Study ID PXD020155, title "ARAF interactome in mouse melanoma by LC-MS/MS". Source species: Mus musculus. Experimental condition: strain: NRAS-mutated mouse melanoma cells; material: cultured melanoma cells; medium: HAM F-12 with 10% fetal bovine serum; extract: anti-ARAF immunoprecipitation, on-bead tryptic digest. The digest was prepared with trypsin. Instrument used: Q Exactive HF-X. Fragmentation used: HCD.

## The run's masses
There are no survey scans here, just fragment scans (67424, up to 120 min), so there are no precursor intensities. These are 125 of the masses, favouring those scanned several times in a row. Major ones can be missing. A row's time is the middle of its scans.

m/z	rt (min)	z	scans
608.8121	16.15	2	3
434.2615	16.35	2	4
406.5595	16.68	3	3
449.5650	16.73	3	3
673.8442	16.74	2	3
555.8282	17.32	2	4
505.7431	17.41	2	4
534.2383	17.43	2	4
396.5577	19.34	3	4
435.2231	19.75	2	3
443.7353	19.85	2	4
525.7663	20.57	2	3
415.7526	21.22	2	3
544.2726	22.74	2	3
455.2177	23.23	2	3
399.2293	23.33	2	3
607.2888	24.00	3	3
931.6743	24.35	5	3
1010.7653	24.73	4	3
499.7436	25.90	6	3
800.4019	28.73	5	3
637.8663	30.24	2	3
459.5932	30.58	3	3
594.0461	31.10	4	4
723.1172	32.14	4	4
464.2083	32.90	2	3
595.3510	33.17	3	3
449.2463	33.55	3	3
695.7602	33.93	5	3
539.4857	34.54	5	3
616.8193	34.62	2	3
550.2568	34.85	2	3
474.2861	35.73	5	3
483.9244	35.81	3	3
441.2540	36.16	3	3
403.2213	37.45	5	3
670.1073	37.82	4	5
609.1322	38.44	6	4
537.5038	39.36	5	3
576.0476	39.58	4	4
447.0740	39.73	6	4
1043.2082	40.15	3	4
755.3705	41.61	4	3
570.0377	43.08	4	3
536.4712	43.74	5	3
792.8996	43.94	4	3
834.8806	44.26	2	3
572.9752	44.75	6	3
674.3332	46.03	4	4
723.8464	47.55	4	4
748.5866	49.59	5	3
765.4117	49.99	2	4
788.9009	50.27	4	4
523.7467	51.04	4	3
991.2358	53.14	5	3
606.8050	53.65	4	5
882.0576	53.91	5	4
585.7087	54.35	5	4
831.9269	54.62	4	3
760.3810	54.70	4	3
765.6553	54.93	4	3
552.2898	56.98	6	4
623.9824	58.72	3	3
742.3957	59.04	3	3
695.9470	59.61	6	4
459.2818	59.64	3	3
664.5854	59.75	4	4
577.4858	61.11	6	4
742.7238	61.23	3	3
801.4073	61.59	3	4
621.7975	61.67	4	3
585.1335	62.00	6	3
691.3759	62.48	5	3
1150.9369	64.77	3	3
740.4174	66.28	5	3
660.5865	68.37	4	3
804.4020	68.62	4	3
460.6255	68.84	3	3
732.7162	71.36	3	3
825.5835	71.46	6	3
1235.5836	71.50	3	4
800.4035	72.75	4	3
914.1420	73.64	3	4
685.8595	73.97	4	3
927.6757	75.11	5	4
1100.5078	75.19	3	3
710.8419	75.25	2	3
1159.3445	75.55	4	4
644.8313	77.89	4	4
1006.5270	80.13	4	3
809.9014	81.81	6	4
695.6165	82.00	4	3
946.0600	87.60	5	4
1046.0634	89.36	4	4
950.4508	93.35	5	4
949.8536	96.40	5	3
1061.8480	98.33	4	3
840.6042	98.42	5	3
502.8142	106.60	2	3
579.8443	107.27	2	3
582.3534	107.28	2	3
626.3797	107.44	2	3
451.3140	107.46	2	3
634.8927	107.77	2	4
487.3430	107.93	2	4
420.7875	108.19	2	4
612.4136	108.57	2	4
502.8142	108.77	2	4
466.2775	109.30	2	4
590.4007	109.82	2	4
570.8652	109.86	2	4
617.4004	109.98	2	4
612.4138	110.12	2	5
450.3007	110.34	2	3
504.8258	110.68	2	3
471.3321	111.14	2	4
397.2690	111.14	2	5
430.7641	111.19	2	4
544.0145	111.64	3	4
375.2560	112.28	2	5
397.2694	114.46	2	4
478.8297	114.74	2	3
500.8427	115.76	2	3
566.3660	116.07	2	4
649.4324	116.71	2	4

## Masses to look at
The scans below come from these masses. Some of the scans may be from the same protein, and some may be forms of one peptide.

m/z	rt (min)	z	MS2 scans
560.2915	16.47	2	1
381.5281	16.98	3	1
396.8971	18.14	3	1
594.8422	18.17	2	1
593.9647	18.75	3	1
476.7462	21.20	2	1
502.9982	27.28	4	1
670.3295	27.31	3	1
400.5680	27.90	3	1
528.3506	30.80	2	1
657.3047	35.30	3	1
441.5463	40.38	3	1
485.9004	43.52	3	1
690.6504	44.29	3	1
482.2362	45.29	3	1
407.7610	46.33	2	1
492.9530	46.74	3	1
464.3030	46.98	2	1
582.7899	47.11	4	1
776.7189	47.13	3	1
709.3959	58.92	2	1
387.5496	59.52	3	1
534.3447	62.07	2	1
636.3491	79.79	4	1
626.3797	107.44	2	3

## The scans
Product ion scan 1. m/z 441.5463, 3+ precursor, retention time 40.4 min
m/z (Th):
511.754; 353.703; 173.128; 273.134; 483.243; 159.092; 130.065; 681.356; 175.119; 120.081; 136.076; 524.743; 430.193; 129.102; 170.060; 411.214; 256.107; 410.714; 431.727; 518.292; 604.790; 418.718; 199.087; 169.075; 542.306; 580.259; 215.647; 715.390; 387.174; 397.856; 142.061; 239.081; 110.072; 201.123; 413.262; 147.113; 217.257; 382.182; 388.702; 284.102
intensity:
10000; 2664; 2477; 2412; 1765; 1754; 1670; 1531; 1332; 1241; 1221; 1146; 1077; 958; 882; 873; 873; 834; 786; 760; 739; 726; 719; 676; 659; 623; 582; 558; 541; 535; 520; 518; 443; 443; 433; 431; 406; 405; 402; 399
Interpretation: NWGGSDFERVR
Chance of being right: 0.99
Fragment matches: 120.08 imm(F); 159.09 imm(W); 175.12 y1; 215.65 y3^2; 273.13 a2; 284.10 b2-NH3; 353.70 y5^2; 411.21 y6^2; 413.26 y3-NH3; 483.24 y8^2; 511.75 y9^2; 542.31 y4-NH3; 604.79 y10^2

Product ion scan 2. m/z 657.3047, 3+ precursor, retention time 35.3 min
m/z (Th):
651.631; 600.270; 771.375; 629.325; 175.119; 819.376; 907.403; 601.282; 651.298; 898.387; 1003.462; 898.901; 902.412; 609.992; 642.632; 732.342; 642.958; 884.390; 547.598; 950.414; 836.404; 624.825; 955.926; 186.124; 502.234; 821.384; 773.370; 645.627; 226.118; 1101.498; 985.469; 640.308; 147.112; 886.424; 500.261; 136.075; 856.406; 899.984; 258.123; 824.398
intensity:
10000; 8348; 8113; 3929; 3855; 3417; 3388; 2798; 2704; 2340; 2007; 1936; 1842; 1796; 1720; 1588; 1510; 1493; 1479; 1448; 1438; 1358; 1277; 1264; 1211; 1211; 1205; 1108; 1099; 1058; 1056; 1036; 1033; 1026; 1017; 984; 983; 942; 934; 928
Interpretation: RAGLGSGGDMTMSMTGRER
Chance of being right: 0.90
Fragment matches: 175.12 y1; 500.26 y4-NH3; 502.23 b11^2; 600.27 y10^2; 651.30 precursor-H2O^3; 651.63 precursor-NH3^3; 732.34 y6-NH3; 771.38 b9; 819.38 y7-NH3; 836.40 y7; 902.41 b10; 907.40 y18^2; 950.41 y8-NH3; 1003.46 b11

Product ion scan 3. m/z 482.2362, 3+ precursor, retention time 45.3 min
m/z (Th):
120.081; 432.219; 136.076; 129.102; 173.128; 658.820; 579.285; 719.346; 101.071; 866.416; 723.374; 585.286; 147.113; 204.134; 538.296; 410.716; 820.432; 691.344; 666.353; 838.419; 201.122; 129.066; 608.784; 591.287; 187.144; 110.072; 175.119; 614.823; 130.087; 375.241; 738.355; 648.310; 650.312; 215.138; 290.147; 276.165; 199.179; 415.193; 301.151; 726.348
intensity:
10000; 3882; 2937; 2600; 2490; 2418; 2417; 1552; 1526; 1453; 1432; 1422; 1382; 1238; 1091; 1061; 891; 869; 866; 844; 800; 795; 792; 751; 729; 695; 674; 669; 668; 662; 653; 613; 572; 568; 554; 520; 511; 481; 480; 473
Interpretation: GAFSREAFFGGNGK
Chance of being right: 0.99
Fragment matches: 101.07 a2; 120.08 imm(F); 129.07 b2; 129.10 y1-H2O; 130.09 y1-NH3; 147.11 y1; 204.13 y2; 290.15 y6^2; 301.15 y3-NH3; 415.19 y5-NH3; 432.22 y5; 579.29 y6; 585.29 y11^2; 648.31 b6; 650.31 y12-NH3^2; 658.82 y12^2; 719.35 b7; 726.35 y7; 838.42 a8; 866.42 b8

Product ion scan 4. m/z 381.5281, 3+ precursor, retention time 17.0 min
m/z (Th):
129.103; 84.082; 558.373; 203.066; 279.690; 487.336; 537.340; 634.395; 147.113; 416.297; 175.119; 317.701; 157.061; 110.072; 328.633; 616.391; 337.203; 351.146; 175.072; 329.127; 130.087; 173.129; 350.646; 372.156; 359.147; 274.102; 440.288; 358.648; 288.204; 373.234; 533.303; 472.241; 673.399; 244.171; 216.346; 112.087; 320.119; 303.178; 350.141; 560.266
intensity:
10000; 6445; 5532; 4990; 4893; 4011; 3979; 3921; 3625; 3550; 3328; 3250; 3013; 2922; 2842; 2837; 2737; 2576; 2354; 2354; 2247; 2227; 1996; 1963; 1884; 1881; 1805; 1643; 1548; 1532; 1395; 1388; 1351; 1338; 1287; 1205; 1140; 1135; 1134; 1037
Interpretation: AQHSWTKER
Chance of being right: 0.90
Fragment matches: 84.08 imm(K-NH3); 110.07 imm(H); 112.09 imm(R-NH3); 175.12 y1; 472.24 y7^2; 533.30 y4

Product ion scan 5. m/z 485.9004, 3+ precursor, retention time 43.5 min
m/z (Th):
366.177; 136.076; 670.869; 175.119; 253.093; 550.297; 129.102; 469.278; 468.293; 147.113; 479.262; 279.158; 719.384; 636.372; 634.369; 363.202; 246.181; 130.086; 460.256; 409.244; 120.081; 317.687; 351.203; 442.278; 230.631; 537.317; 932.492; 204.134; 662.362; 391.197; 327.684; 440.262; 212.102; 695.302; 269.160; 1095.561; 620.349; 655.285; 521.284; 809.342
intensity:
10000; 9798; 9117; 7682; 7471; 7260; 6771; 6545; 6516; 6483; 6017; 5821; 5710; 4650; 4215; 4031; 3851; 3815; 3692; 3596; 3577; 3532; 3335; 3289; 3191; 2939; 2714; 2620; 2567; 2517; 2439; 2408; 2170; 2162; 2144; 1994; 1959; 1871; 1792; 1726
Interpretation: DHLIAPNDNDFGK
Chance of being right: 0.99
Fragment matches: 120.08 imm(F); 129.10 y1-H2O; 130.09 y1-NH3; 147.11 y1; 204.13 y2; 253.09 b2; 351.20 y3; 366.18 b3; 479.26 b4; 550.30 b5; 695.30 y6; 809.34 y7
Likely interfering peptide: ITRYQGVNLYVK [z=3] - 246.18 y2; 409.24 y3; 636.37 y5; 662.36 b5; 719.38 b6; 932.49 b8

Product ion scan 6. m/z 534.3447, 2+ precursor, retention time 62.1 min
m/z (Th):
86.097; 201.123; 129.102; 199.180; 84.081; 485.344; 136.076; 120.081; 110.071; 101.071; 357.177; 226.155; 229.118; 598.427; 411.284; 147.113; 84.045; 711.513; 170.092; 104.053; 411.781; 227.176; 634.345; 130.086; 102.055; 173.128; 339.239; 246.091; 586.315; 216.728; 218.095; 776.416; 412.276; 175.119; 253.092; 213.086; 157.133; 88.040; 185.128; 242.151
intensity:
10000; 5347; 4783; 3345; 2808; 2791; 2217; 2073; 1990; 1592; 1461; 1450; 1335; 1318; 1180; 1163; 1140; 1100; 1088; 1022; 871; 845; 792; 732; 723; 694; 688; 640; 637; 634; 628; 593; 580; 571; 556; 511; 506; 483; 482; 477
Interpretation: NLELLIPKK
Chance of being right: 0.80
Other contenders: something unlisted, probability 0.20
Fragment matches: 84.05 imm(E-H2O); 84.08 imm(K-NH3); 86.10 imm(L/I); 102.06 imm(E); 129.10 y1-H2O; 130.09 y1-NH3; 147.11 y1; 339.24 internal IPK; 357.18 b3; 411.78 y7-H2O^2; 485.34 y4; 598.43 y5; 711.51 y6

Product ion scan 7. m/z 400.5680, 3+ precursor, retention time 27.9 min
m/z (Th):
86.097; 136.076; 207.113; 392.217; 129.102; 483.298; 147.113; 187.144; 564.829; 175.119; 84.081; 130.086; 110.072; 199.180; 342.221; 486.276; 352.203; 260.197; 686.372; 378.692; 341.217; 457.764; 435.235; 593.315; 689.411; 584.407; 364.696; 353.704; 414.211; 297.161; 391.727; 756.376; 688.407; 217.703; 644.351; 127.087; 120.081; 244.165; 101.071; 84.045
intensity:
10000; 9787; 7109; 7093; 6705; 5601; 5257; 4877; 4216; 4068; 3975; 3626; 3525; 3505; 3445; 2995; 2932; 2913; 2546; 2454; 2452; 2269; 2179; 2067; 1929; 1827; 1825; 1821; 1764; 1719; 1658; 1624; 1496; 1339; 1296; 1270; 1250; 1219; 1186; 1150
Interpretation: AYVRAEHLLK
Chance of being right: 0.99
Fragment matches: 84.05 imm(E-H2O); 84.08 imm(K-NH3); 86.10 imm(L/I); 110.07 imm(H); 129.10 y1-H2O; 130.09 y1-NH3; 136.08 imm(Y); 147.11 y1; 187.14 y3^2; 207.11 a2; 260.20 y2; 414.21 b7^2; 483.30 y8^2; 564.83 y9^2

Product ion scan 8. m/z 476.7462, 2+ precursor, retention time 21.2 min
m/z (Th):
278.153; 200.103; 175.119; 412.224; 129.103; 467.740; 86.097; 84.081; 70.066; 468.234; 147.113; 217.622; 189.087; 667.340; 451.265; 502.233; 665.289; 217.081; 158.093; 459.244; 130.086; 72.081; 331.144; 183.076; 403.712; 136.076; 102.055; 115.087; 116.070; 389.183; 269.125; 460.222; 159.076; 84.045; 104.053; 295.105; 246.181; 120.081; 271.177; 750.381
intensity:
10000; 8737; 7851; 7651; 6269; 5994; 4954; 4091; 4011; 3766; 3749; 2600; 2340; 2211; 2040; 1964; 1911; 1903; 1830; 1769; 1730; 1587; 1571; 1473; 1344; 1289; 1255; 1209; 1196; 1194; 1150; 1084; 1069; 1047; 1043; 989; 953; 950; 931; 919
Interpretation: ERSEYLR
Chance of being right: 0.99
Fragment matches: 84.05 imm(E-H2O); 86.10 imm(L/I); 102.06 a1; 136.08 imm(Y); 158.09 y1-NH3; 175.12 y1; 189.09 internal SE-CO; 217.08 internal SE; 269.13 b2-NH3; 271.18 y2-NH3; 403.71 y6-NH3^2; 412.22 y6^2; 451.27 y3; 467.74 precursor-H2O^2; 468.23 precursor-NH3^2; 665.29 b5; 667.34 y5

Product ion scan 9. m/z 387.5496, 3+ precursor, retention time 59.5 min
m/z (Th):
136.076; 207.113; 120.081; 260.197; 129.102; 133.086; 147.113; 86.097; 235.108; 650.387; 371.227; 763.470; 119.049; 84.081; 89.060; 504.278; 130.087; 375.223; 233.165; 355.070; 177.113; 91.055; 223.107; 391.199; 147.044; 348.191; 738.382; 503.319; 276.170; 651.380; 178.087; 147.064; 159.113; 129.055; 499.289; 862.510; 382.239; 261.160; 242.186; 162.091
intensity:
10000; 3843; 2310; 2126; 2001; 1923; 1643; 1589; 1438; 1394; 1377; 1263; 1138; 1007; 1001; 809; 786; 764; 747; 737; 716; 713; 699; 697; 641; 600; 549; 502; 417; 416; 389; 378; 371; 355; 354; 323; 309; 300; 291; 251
Interpretation: YSFLFKDLK
Chance of being right: 0.99
Fragment matches: 84.08 imm(K-NH3); 86.10 imm(L/I); 120.08 imm(F); 129.10 y1-H2O; 130.09 y1-NH3; 136.08 imm(Y); 147.11 y1; 207.11 internal SF-CO; 223.11 a2; 233.17 internal FL-CO; 235.11 internal SF; 242.19 y2-H2O; 260.20 y2; 261.16 internal FL; 276.17 internal FK; 348.19 internal SFL; 375.22 y3; 382.24 y6^2; 391.20 internal FKD; 499.29 y8^2; 503.32 y4; 504.28 internal LFKD; 650.39 y5; 763.47 y6

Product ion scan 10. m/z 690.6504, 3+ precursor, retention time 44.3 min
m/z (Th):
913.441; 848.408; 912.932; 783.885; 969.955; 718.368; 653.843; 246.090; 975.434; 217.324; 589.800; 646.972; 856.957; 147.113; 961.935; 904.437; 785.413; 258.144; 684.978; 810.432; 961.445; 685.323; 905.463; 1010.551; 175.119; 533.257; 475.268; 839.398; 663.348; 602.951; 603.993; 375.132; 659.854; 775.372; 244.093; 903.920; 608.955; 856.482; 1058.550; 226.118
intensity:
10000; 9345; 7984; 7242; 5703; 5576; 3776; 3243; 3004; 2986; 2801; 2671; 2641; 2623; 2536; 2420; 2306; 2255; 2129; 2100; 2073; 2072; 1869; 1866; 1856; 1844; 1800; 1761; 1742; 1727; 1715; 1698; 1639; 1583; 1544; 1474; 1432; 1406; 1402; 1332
Interpretation: MNEEMEKIAEYERNQR
Chance of being right: 0.99
Fragment matches: 175.12 y1; 244.09 internal NE; 246.09 b2; 258.14 internal EK; 375.13 b3; 533.26 y8^2; 589.80 y9^2; 608.96 y14^3; 646.97 y15^3; 653.84 y10^2; 684.98 precursor-NH3^3; 718.37 y11^2; 775.37 y12-NH3^2; 783.89 y12^2; 839.40 y13-H2O^2; 848.41 y13^2; 903.92 y14-H2O^2; 912.93 y14^2; 913.44 y14^2 M+1; 961.45 y15-NH3^2; 969.96 y15^2

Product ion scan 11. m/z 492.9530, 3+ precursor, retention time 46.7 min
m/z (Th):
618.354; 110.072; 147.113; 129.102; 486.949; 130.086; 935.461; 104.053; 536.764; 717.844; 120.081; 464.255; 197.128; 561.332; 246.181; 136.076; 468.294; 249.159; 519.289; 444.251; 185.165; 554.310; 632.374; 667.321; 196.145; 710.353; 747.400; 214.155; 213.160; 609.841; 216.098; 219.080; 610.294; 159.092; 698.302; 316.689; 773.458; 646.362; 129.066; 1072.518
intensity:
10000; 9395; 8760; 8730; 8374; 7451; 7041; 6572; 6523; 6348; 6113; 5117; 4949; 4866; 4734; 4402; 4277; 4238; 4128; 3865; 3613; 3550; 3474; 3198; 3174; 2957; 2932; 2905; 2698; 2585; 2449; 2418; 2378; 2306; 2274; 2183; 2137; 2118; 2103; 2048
Interpretation: QINWTVLYRRK
Chance of being right: 0.90
Fragment matches: 129.10 y1-H2O; 130.09 y1-NH3; 136.08 imm(Y); 147.11 y1; 159.09 imm(W); 214.16 a2; 468.29 y7^2; 486.95 precursor-H2O^3; 561.33 y8^2; 609.84 y9-NH3^2; 618.35 y9^2

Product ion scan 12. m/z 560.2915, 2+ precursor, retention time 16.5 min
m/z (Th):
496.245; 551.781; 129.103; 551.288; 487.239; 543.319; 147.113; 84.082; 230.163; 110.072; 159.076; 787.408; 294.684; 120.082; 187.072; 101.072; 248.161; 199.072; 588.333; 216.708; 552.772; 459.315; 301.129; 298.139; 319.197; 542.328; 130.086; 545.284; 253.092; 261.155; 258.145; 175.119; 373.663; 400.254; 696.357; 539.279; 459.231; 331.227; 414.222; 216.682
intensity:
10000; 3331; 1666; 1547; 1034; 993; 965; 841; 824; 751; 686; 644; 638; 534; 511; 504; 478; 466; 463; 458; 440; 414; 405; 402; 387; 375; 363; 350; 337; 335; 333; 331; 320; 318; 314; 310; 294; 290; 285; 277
Interpretation: (ac)-SSVSEERRK
Chance of being right: 0.90
Fragment matches: 84.08 imm(K-NH3); 129.10 y1-H2O; 130.09 y1-NH3; 147.11 y1; 199.07 b2-H2O; 294.68 y4^2; 298.14 b3-H2O; 459.32 y3; 487.24 b8^2; 551.29 precursor-H2O^2; 551.78 precursor-NH3^2; 787.41 y6-NH3

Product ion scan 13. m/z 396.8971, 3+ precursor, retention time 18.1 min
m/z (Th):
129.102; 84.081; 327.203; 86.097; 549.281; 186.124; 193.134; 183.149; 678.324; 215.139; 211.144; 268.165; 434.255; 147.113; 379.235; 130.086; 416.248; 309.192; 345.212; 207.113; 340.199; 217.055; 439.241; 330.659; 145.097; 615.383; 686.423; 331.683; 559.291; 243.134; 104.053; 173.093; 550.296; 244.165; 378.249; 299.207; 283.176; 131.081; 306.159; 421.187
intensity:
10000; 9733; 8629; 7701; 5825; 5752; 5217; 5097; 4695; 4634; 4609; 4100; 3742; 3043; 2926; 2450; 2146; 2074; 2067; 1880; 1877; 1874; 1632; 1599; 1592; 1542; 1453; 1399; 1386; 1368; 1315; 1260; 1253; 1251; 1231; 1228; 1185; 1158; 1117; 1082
Interpretation: KTAMAAAKAPTK
Chance of being right: 0.99
Fragment matches: 84.08 imm(K-NH3); 104.05 imm(M); 129.10 y1-H2O; 130.09 y1-NH3; 147.11 y1; 243.13 b5-H2O^2; 283.18 b3-H2O; 327.20 y3-H2O; 345.21 y3; 379.24 y8^2; 416.25 y4; 615.38 y6; 686.42 y7

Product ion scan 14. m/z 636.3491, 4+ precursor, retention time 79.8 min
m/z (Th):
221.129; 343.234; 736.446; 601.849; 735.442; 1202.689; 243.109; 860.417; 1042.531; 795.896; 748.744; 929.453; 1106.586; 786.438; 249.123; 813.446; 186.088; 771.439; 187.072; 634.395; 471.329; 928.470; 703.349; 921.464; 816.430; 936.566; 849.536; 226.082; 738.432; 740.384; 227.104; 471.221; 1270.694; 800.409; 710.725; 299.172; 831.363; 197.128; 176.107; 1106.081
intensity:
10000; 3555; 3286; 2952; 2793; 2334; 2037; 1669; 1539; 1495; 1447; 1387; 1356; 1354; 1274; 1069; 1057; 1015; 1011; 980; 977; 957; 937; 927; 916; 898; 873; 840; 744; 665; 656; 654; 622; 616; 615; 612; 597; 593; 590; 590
Interpretation: NALNGIRFDPEIPQTLRLEFAK
Chance of being right: 0.60
Other contenders: something unlisted, probability 0.40
Fragment matches: 186.09 b2; 299.17 b3; 601.85 y10^2; 710.73 y18^3; 748.74 y19^3; 771.44 y13^2; 786.44 y20^3; 1202.69 y10

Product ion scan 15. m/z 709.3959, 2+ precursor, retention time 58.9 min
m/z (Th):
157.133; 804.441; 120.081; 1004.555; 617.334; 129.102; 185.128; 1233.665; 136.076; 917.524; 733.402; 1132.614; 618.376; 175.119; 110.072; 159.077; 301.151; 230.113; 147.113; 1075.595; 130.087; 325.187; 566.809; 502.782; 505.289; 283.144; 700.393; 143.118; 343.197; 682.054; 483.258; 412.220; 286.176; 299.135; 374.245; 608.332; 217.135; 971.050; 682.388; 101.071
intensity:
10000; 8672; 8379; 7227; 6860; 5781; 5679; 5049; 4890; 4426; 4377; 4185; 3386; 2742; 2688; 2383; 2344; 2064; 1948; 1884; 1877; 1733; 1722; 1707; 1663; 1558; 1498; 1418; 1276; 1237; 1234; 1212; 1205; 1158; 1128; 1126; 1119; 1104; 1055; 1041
Interpretation: AITGASLADIMAKR
Chance of being right: 0.99
Fragment matches: 157.13 a2; 159.08 internal TG; 175.12 y1; 185.13 b2; 230.11 internal TGA; 286.18 b3; 325.19 b4-H2O; 343.20 b4; 483.26 b6-H2O; 502.78 y9^2; 505.29 y4; 566.81 y11^2; 608.33 y12-H2O^2; 617.33 y12^2; 618.38 y5; 700.39 precursor-H2O^2; 733.40 y6; 804.44 y7; 917.52 y8; 1004.56 y9; 1075.60 y10; 1132.61 y11; 1233.67 y12

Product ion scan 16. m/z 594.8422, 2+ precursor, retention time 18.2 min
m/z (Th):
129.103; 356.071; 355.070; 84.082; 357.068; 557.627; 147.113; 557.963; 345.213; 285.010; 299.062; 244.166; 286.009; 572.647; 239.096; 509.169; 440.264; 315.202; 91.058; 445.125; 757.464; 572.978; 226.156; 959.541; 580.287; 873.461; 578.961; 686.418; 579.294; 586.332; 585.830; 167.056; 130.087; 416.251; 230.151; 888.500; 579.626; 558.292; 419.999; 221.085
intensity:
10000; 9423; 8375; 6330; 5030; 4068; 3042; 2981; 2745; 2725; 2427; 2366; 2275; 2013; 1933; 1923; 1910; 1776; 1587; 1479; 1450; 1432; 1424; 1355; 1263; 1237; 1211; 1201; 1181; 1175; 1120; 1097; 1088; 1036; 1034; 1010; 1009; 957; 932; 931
The same neutral mass as scan 13, at another charge and at about the same time. Recurring here: that scan's y1, y3, y4 and y7.
Interpretation: KTAMAAAKAPTK
Chance of being right: 0.98
Fragment matches: 84.08 imm(K-NH3); 129.10 y1-H2O; 130.09 y1-NH3; 147.11 y1; 230.15 b2; 345.21 y3; 416.25 y4; 585.83 precursor-H2O^2; 586.33 precursor-NH3^2; 686.42 y7; 757.46 y8; 888.50 y9; 959.54 y10

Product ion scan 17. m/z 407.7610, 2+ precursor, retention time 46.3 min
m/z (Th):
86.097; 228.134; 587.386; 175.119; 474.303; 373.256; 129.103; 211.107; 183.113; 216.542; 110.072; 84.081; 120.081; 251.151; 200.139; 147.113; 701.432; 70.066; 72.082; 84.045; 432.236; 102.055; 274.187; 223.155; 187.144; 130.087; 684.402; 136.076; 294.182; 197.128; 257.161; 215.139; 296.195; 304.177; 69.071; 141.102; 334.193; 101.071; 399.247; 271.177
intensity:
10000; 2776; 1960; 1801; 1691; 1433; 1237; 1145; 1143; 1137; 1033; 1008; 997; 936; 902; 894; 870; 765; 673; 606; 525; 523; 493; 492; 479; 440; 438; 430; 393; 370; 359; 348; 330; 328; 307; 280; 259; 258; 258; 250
Interpretation: INLTVVR
Chance of being right: 0.99
Fragment matches: 72.08 imm(V); 86.10 imm(L/I); 175.12 y1; 187.14 internal LT-CO; 197.13 internal LT-H2O; 200.14 a2; 211.11 b2-NH3; 215.14 internal LT; 228.13 b2; 257.16 y2-NH3; 274.19 y2; 373.26 y3; 399.25 precursor-NH3^2; 474.30 y4; 587.39 y5; 684.40 y6-NH3; 701.43 y6

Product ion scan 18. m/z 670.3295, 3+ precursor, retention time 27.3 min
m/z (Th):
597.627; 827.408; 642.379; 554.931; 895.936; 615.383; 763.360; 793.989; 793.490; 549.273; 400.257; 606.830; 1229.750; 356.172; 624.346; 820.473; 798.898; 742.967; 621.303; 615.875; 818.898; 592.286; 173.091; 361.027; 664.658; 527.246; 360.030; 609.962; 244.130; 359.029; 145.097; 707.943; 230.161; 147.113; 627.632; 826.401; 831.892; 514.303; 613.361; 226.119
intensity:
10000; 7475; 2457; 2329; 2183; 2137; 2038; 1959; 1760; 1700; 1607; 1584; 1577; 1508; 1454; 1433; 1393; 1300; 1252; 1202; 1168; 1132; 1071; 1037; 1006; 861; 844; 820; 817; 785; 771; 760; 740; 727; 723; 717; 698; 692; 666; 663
Interpretation: FAHGNAELHEWEERRK
Chance of being right: 0.90
Fragment matches: 147.11 y1; 230.16 y3^2; 356.17 b3; 597.63 y14^3; 621.30 y15^3; 664.66 precursor-NH3^3; 798.90 y12^2; 818.90 y13-NH3^2; 827.41 y13^2; 895.94 y14^2

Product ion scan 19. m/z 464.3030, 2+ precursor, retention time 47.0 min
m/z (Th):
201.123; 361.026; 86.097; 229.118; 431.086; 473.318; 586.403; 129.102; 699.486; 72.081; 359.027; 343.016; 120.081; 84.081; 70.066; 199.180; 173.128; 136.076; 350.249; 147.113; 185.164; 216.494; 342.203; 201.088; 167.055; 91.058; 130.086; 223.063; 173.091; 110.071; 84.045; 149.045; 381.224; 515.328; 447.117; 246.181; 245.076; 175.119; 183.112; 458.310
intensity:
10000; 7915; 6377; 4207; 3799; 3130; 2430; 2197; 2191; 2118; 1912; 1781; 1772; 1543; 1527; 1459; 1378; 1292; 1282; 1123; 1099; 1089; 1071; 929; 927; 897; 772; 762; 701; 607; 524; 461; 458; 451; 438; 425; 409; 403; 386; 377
Interpretation: DILIGRIK
Chance of being right: 0.60
Other contenders: something unlisted, probability 0.40
Fragment matches: 84.08 imm(K-NH3); 86.10 imm(L/I); 129.10 y1-H2O; 130.09 y1-NH3; 147.11 y1; 201.12 a2; 229.12 b2; 342.20 b3; 350.25 y6^2; 473.32 y4; 586.40 y5; 699.49 y6

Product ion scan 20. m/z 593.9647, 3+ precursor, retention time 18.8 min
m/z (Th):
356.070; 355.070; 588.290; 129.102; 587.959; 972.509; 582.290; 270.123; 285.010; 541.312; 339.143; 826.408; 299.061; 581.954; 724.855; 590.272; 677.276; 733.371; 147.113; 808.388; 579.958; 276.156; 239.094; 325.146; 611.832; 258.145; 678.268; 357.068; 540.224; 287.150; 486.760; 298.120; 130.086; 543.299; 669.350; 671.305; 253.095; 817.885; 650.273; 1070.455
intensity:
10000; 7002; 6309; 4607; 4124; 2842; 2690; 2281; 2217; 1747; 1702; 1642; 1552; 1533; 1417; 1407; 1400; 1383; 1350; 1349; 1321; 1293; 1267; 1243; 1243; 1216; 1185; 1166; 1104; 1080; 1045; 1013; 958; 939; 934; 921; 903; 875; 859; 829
Interpretation: QWQDHISSEKHKEK
Chance of being right: 0.99
Fragment matches: 129.10 y1-H2O; 130.09 y1-NH3; 147.11 y1; 253.10 internal DH; 258.15 y2-H2O; 276.16 y2; 287.15 a2; 298.12 b2-NH3; 339.14 b5-H2O^2; 486.76 y8^2; 540.22 b4-H2O; 541.31 y4; 543.30 y9^2; 587.96 precursor-H2O^3; 588.29 precursor-NH3^3; 611.83 y10^2; 669.35 y11^2; 677.28 b5-H2O; 678.27 b5-NH3; 724.86 y12-NH3^2; 733.37 y12^2; 808.39 b6; 817.89 y13-NH3^2; 826.41 y13^2; 972.51 y8

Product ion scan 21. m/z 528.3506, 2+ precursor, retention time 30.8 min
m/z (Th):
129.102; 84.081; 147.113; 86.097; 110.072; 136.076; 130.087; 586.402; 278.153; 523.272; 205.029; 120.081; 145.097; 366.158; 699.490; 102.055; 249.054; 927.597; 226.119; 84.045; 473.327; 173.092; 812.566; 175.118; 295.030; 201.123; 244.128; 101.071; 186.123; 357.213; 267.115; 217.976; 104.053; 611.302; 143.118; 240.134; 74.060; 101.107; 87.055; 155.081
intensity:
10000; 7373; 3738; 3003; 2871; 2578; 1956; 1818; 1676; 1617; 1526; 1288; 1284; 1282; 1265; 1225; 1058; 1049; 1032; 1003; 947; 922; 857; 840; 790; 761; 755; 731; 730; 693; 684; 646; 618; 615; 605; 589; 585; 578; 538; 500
Interpretation: KDILIGRIK
Chance of being right: 0.99
Fragment matches: 84.08 imm(K-NH3); 86.10 imm(L/I); 101.11 a1; 129.10 y1-H2O; 130.09 y1-NH3; 147.11 y1; 226.12 b2-H2O; 244.13 b2; 357.21 b3; 586.40 y5; 699.49 y6; 812.57 y7; 927.60 y8

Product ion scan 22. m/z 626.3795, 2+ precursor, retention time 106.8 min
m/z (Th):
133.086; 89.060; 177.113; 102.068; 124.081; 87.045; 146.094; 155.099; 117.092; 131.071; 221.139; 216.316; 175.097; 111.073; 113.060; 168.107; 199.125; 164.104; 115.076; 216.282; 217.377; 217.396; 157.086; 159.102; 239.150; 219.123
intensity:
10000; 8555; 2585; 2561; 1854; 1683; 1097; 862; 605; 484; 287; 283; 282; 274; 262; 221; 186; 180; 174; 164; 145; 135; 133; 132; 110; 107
Interpretation: no confident match

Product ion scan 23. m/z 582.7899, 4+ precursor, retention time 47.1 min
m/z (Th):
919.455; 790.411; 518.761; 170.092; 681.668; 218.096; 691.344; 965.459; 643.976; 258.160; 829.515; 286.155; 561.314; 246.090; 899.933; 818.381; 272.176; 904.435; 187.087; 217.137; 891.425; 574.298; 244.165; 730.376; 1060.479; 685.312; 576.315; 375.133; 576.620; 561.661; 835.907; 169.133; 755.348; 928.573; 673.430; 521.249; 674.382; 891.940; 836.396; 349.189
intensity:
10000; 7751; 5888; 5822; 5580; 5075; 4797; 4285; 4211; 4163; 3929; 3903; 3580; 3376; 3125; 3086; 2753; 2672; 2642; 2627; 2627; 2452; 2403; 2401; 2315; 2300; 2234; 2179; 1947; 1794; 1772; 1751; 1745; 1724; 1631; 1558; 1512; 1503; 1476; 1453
Interpretation: VWIMQSERGISHDDIAQQSK
Chance of being right: 0.90
Fragment matches: 258.16 a2; 286.16 b2; 521.25 y9^2; 643.98 y17^3; 674.38 y6; 681.67 y18^3; 835.91 y15^2; 891.43 y16-NH3^2; 899.93 y16^2; 904.44 y8; 965.46 y17^2
Likely interfering peptide: NMEVDVQAMK [z=2] - 246.09 b2; 349.19 y3; 375.13 b3; 576.32 y5; 691.34 y6; 790.41 y7; 919.46 y8

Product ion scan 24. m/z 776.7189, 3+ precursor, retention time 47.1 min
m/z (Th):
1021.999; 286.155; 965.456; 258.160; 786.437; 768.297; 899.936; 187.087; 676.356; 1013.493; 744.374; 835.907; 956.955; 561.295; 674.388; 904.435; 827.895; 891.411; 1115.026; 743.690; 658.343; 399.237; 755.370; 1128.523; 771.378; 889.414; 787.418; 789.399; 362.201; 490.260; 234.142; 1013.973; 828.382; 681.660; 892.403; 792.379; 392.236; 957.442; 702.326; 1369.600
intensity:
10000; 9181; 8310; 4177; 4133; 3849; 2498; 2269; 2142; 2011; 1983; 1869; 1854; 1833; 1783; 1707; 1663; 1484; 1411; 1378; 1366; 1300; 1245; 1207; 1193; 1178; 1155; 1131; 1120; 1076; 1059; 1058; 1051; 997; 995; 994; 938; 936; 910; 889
Same neutral mass as scan 23, at another charge and at about the same time. Recurring here: scan 23's b2, y6, y8, y15^2, y16^2 and y17^2.
Interpretation: VWIMQSERGISHDDIAQQSK
Chance of being right: 0.99
Fragment matches: 234.14 y2; 258.16 a2; 286.16 b2; 362.20 y3; 399.24 b3; 490.26 y4; 561.30 y5; 658.34 b5; 674.39 y6; 743.69 y19^3; 789.40 y7; 792.38 y14^2; 827.90 b14^2; 835.91 y15^2; 891.41 y16-NH3^2; 899.94 y16^2; 904.44 y8; 956.96 y17-NH3^2; 965.46 y17^2; 1013.49 b8-NH3; 1022.00 y18^2; 1115.03 y19^2; 1128.52 y10

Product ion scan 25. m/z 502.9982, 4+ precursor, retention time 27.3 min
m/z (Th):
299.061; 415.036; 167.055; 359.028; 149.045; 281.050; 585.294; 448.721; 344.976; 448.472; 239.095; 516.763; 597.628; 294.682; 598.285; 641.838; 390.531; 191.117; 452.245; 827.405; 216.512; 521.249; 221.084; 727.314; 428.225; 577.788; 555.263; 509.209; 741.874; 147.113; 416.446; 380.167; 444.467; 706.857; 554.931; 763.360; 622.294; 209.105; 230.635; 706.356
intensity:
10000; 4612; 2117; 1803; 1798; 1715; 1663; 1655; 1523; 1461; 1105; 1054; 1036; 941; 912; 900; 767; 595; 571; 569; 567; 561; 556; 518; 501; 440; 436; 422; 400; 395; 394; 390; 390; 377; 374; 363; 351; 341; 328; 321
Same neutral mass as scan 18, at another charge and at about the same time. Recurring here: scan 18's y1, y13^2 and y14^3.
Interpretation: FAHGNAELHEWEERRK
Chance of being right: 0.99
Fragment matches: 147.11 y1; 191.12 a2; 294.68 y4^2; 380.17 internal AHGN; 390.53 y8^3; 428.23 y9^3; 448.47 y14^4; 448.72 y14^4 M+1; 452.25 y6^2; 516.76 y7^2; 585.29 y8^2; 597.63 y14^3; 641.84 y9^2; 706.36 y10^2; 706.86 y10^2 M+1; 727.31 b7; 741.87 y11^2; 827.41 y13^2

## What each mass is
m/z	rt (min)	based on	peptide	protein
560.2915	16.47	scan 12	(ac)-SSVSEERRK	Zc3h7a
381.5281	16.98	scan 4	AQHSWTKER	Zc3h7a
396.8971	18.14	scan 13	KTAMAAAKAPTK	Rpl24
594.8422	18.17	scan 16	KTAMAAAKAPTK	Rpl24
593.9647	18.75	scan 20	QWQDHISSEKHKEK	Zc3h7a
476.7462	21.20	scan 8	ERSEYLR	Ccdc9
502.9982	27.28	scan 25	FAHGNAELHEWEERRK	Zc3h7a
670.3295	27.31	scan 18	FAHGNAELHEWEERRK	Zc3h7a
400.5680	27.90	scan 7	AYVRAEHLLK	Zc3h7a
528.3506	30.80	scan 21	KDILIGRIK	Zc3h7a
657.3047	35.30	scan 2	RAGLGSGGDMTMSMTGRER	Ccdc9
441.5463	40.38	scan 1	NWGGSDFERVR	Ccdc9
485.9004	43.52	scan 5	DHLIAPNDNDFGK	Zc3h7a
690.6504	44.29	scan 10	MNEEMEKIAEYERNQR	Ccdc9
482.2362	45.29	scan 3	GAFSREAFFGGNGK	Zc3h7a
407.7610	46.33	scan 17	INLTVVR	Zc3h7a
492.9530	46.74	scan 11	QINWTVLYRRK	Rpl24
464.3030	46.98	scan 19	DILIGRIK (uncertain)	Zc3h7a, if the peptide is right
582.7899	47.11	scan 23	VWIMQSERGISHDDIAQQSK	Zc3h7a
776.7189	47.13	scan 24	VWIMQSERGISHDDIAQQSK	Zc3h7a
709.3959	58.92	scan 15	AITGASLADIMAKR	Rpl24
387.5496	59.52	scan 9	YSFLFKDLK	Zc3h7a
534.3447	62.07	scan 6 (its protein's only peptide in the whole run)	NLELLIPKK (uncertain)	Zfp105, if the peptide is right (rests on one peptide)
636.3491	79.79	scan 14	NALNGIRFDPEIPQTLRLEFAK (uncertain)	Rbpms, if the peptide is right
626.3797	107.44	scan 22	probably an ethoxylated polymer, one of a series with steps of C2H4O	-

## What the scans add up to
- Scans 1, 2, 8 and 10: 4 peptides of Coiled-coil domain-containing protein 9 (Ccdc9, Q8VC31). These scans cover residues 165-180, 220-230 and 241-264 of its 543 residues.
- Scans 3, 4, 5, 7, 9, 12, 17, 18, 20, 21, 23, 24 and 25: 11 peptides of C3H1-type domain-containing protein (Zc3h7a, Q3UBH9). These scans cover residues 2-10, 177-186, 471-479, 538-558, 659-678, 734-742, 870-883, 922-937 and 949-970 of its 970 residues. Scan 19 may belong here too.
- Scans 11, 13, 15 and 16: 3 peptides of Large ribosomal subunit protein eL24 (Rpl24, Q8BP67). These scans cover residues 48-58, 81-94 and 124-135 of its 157 residues.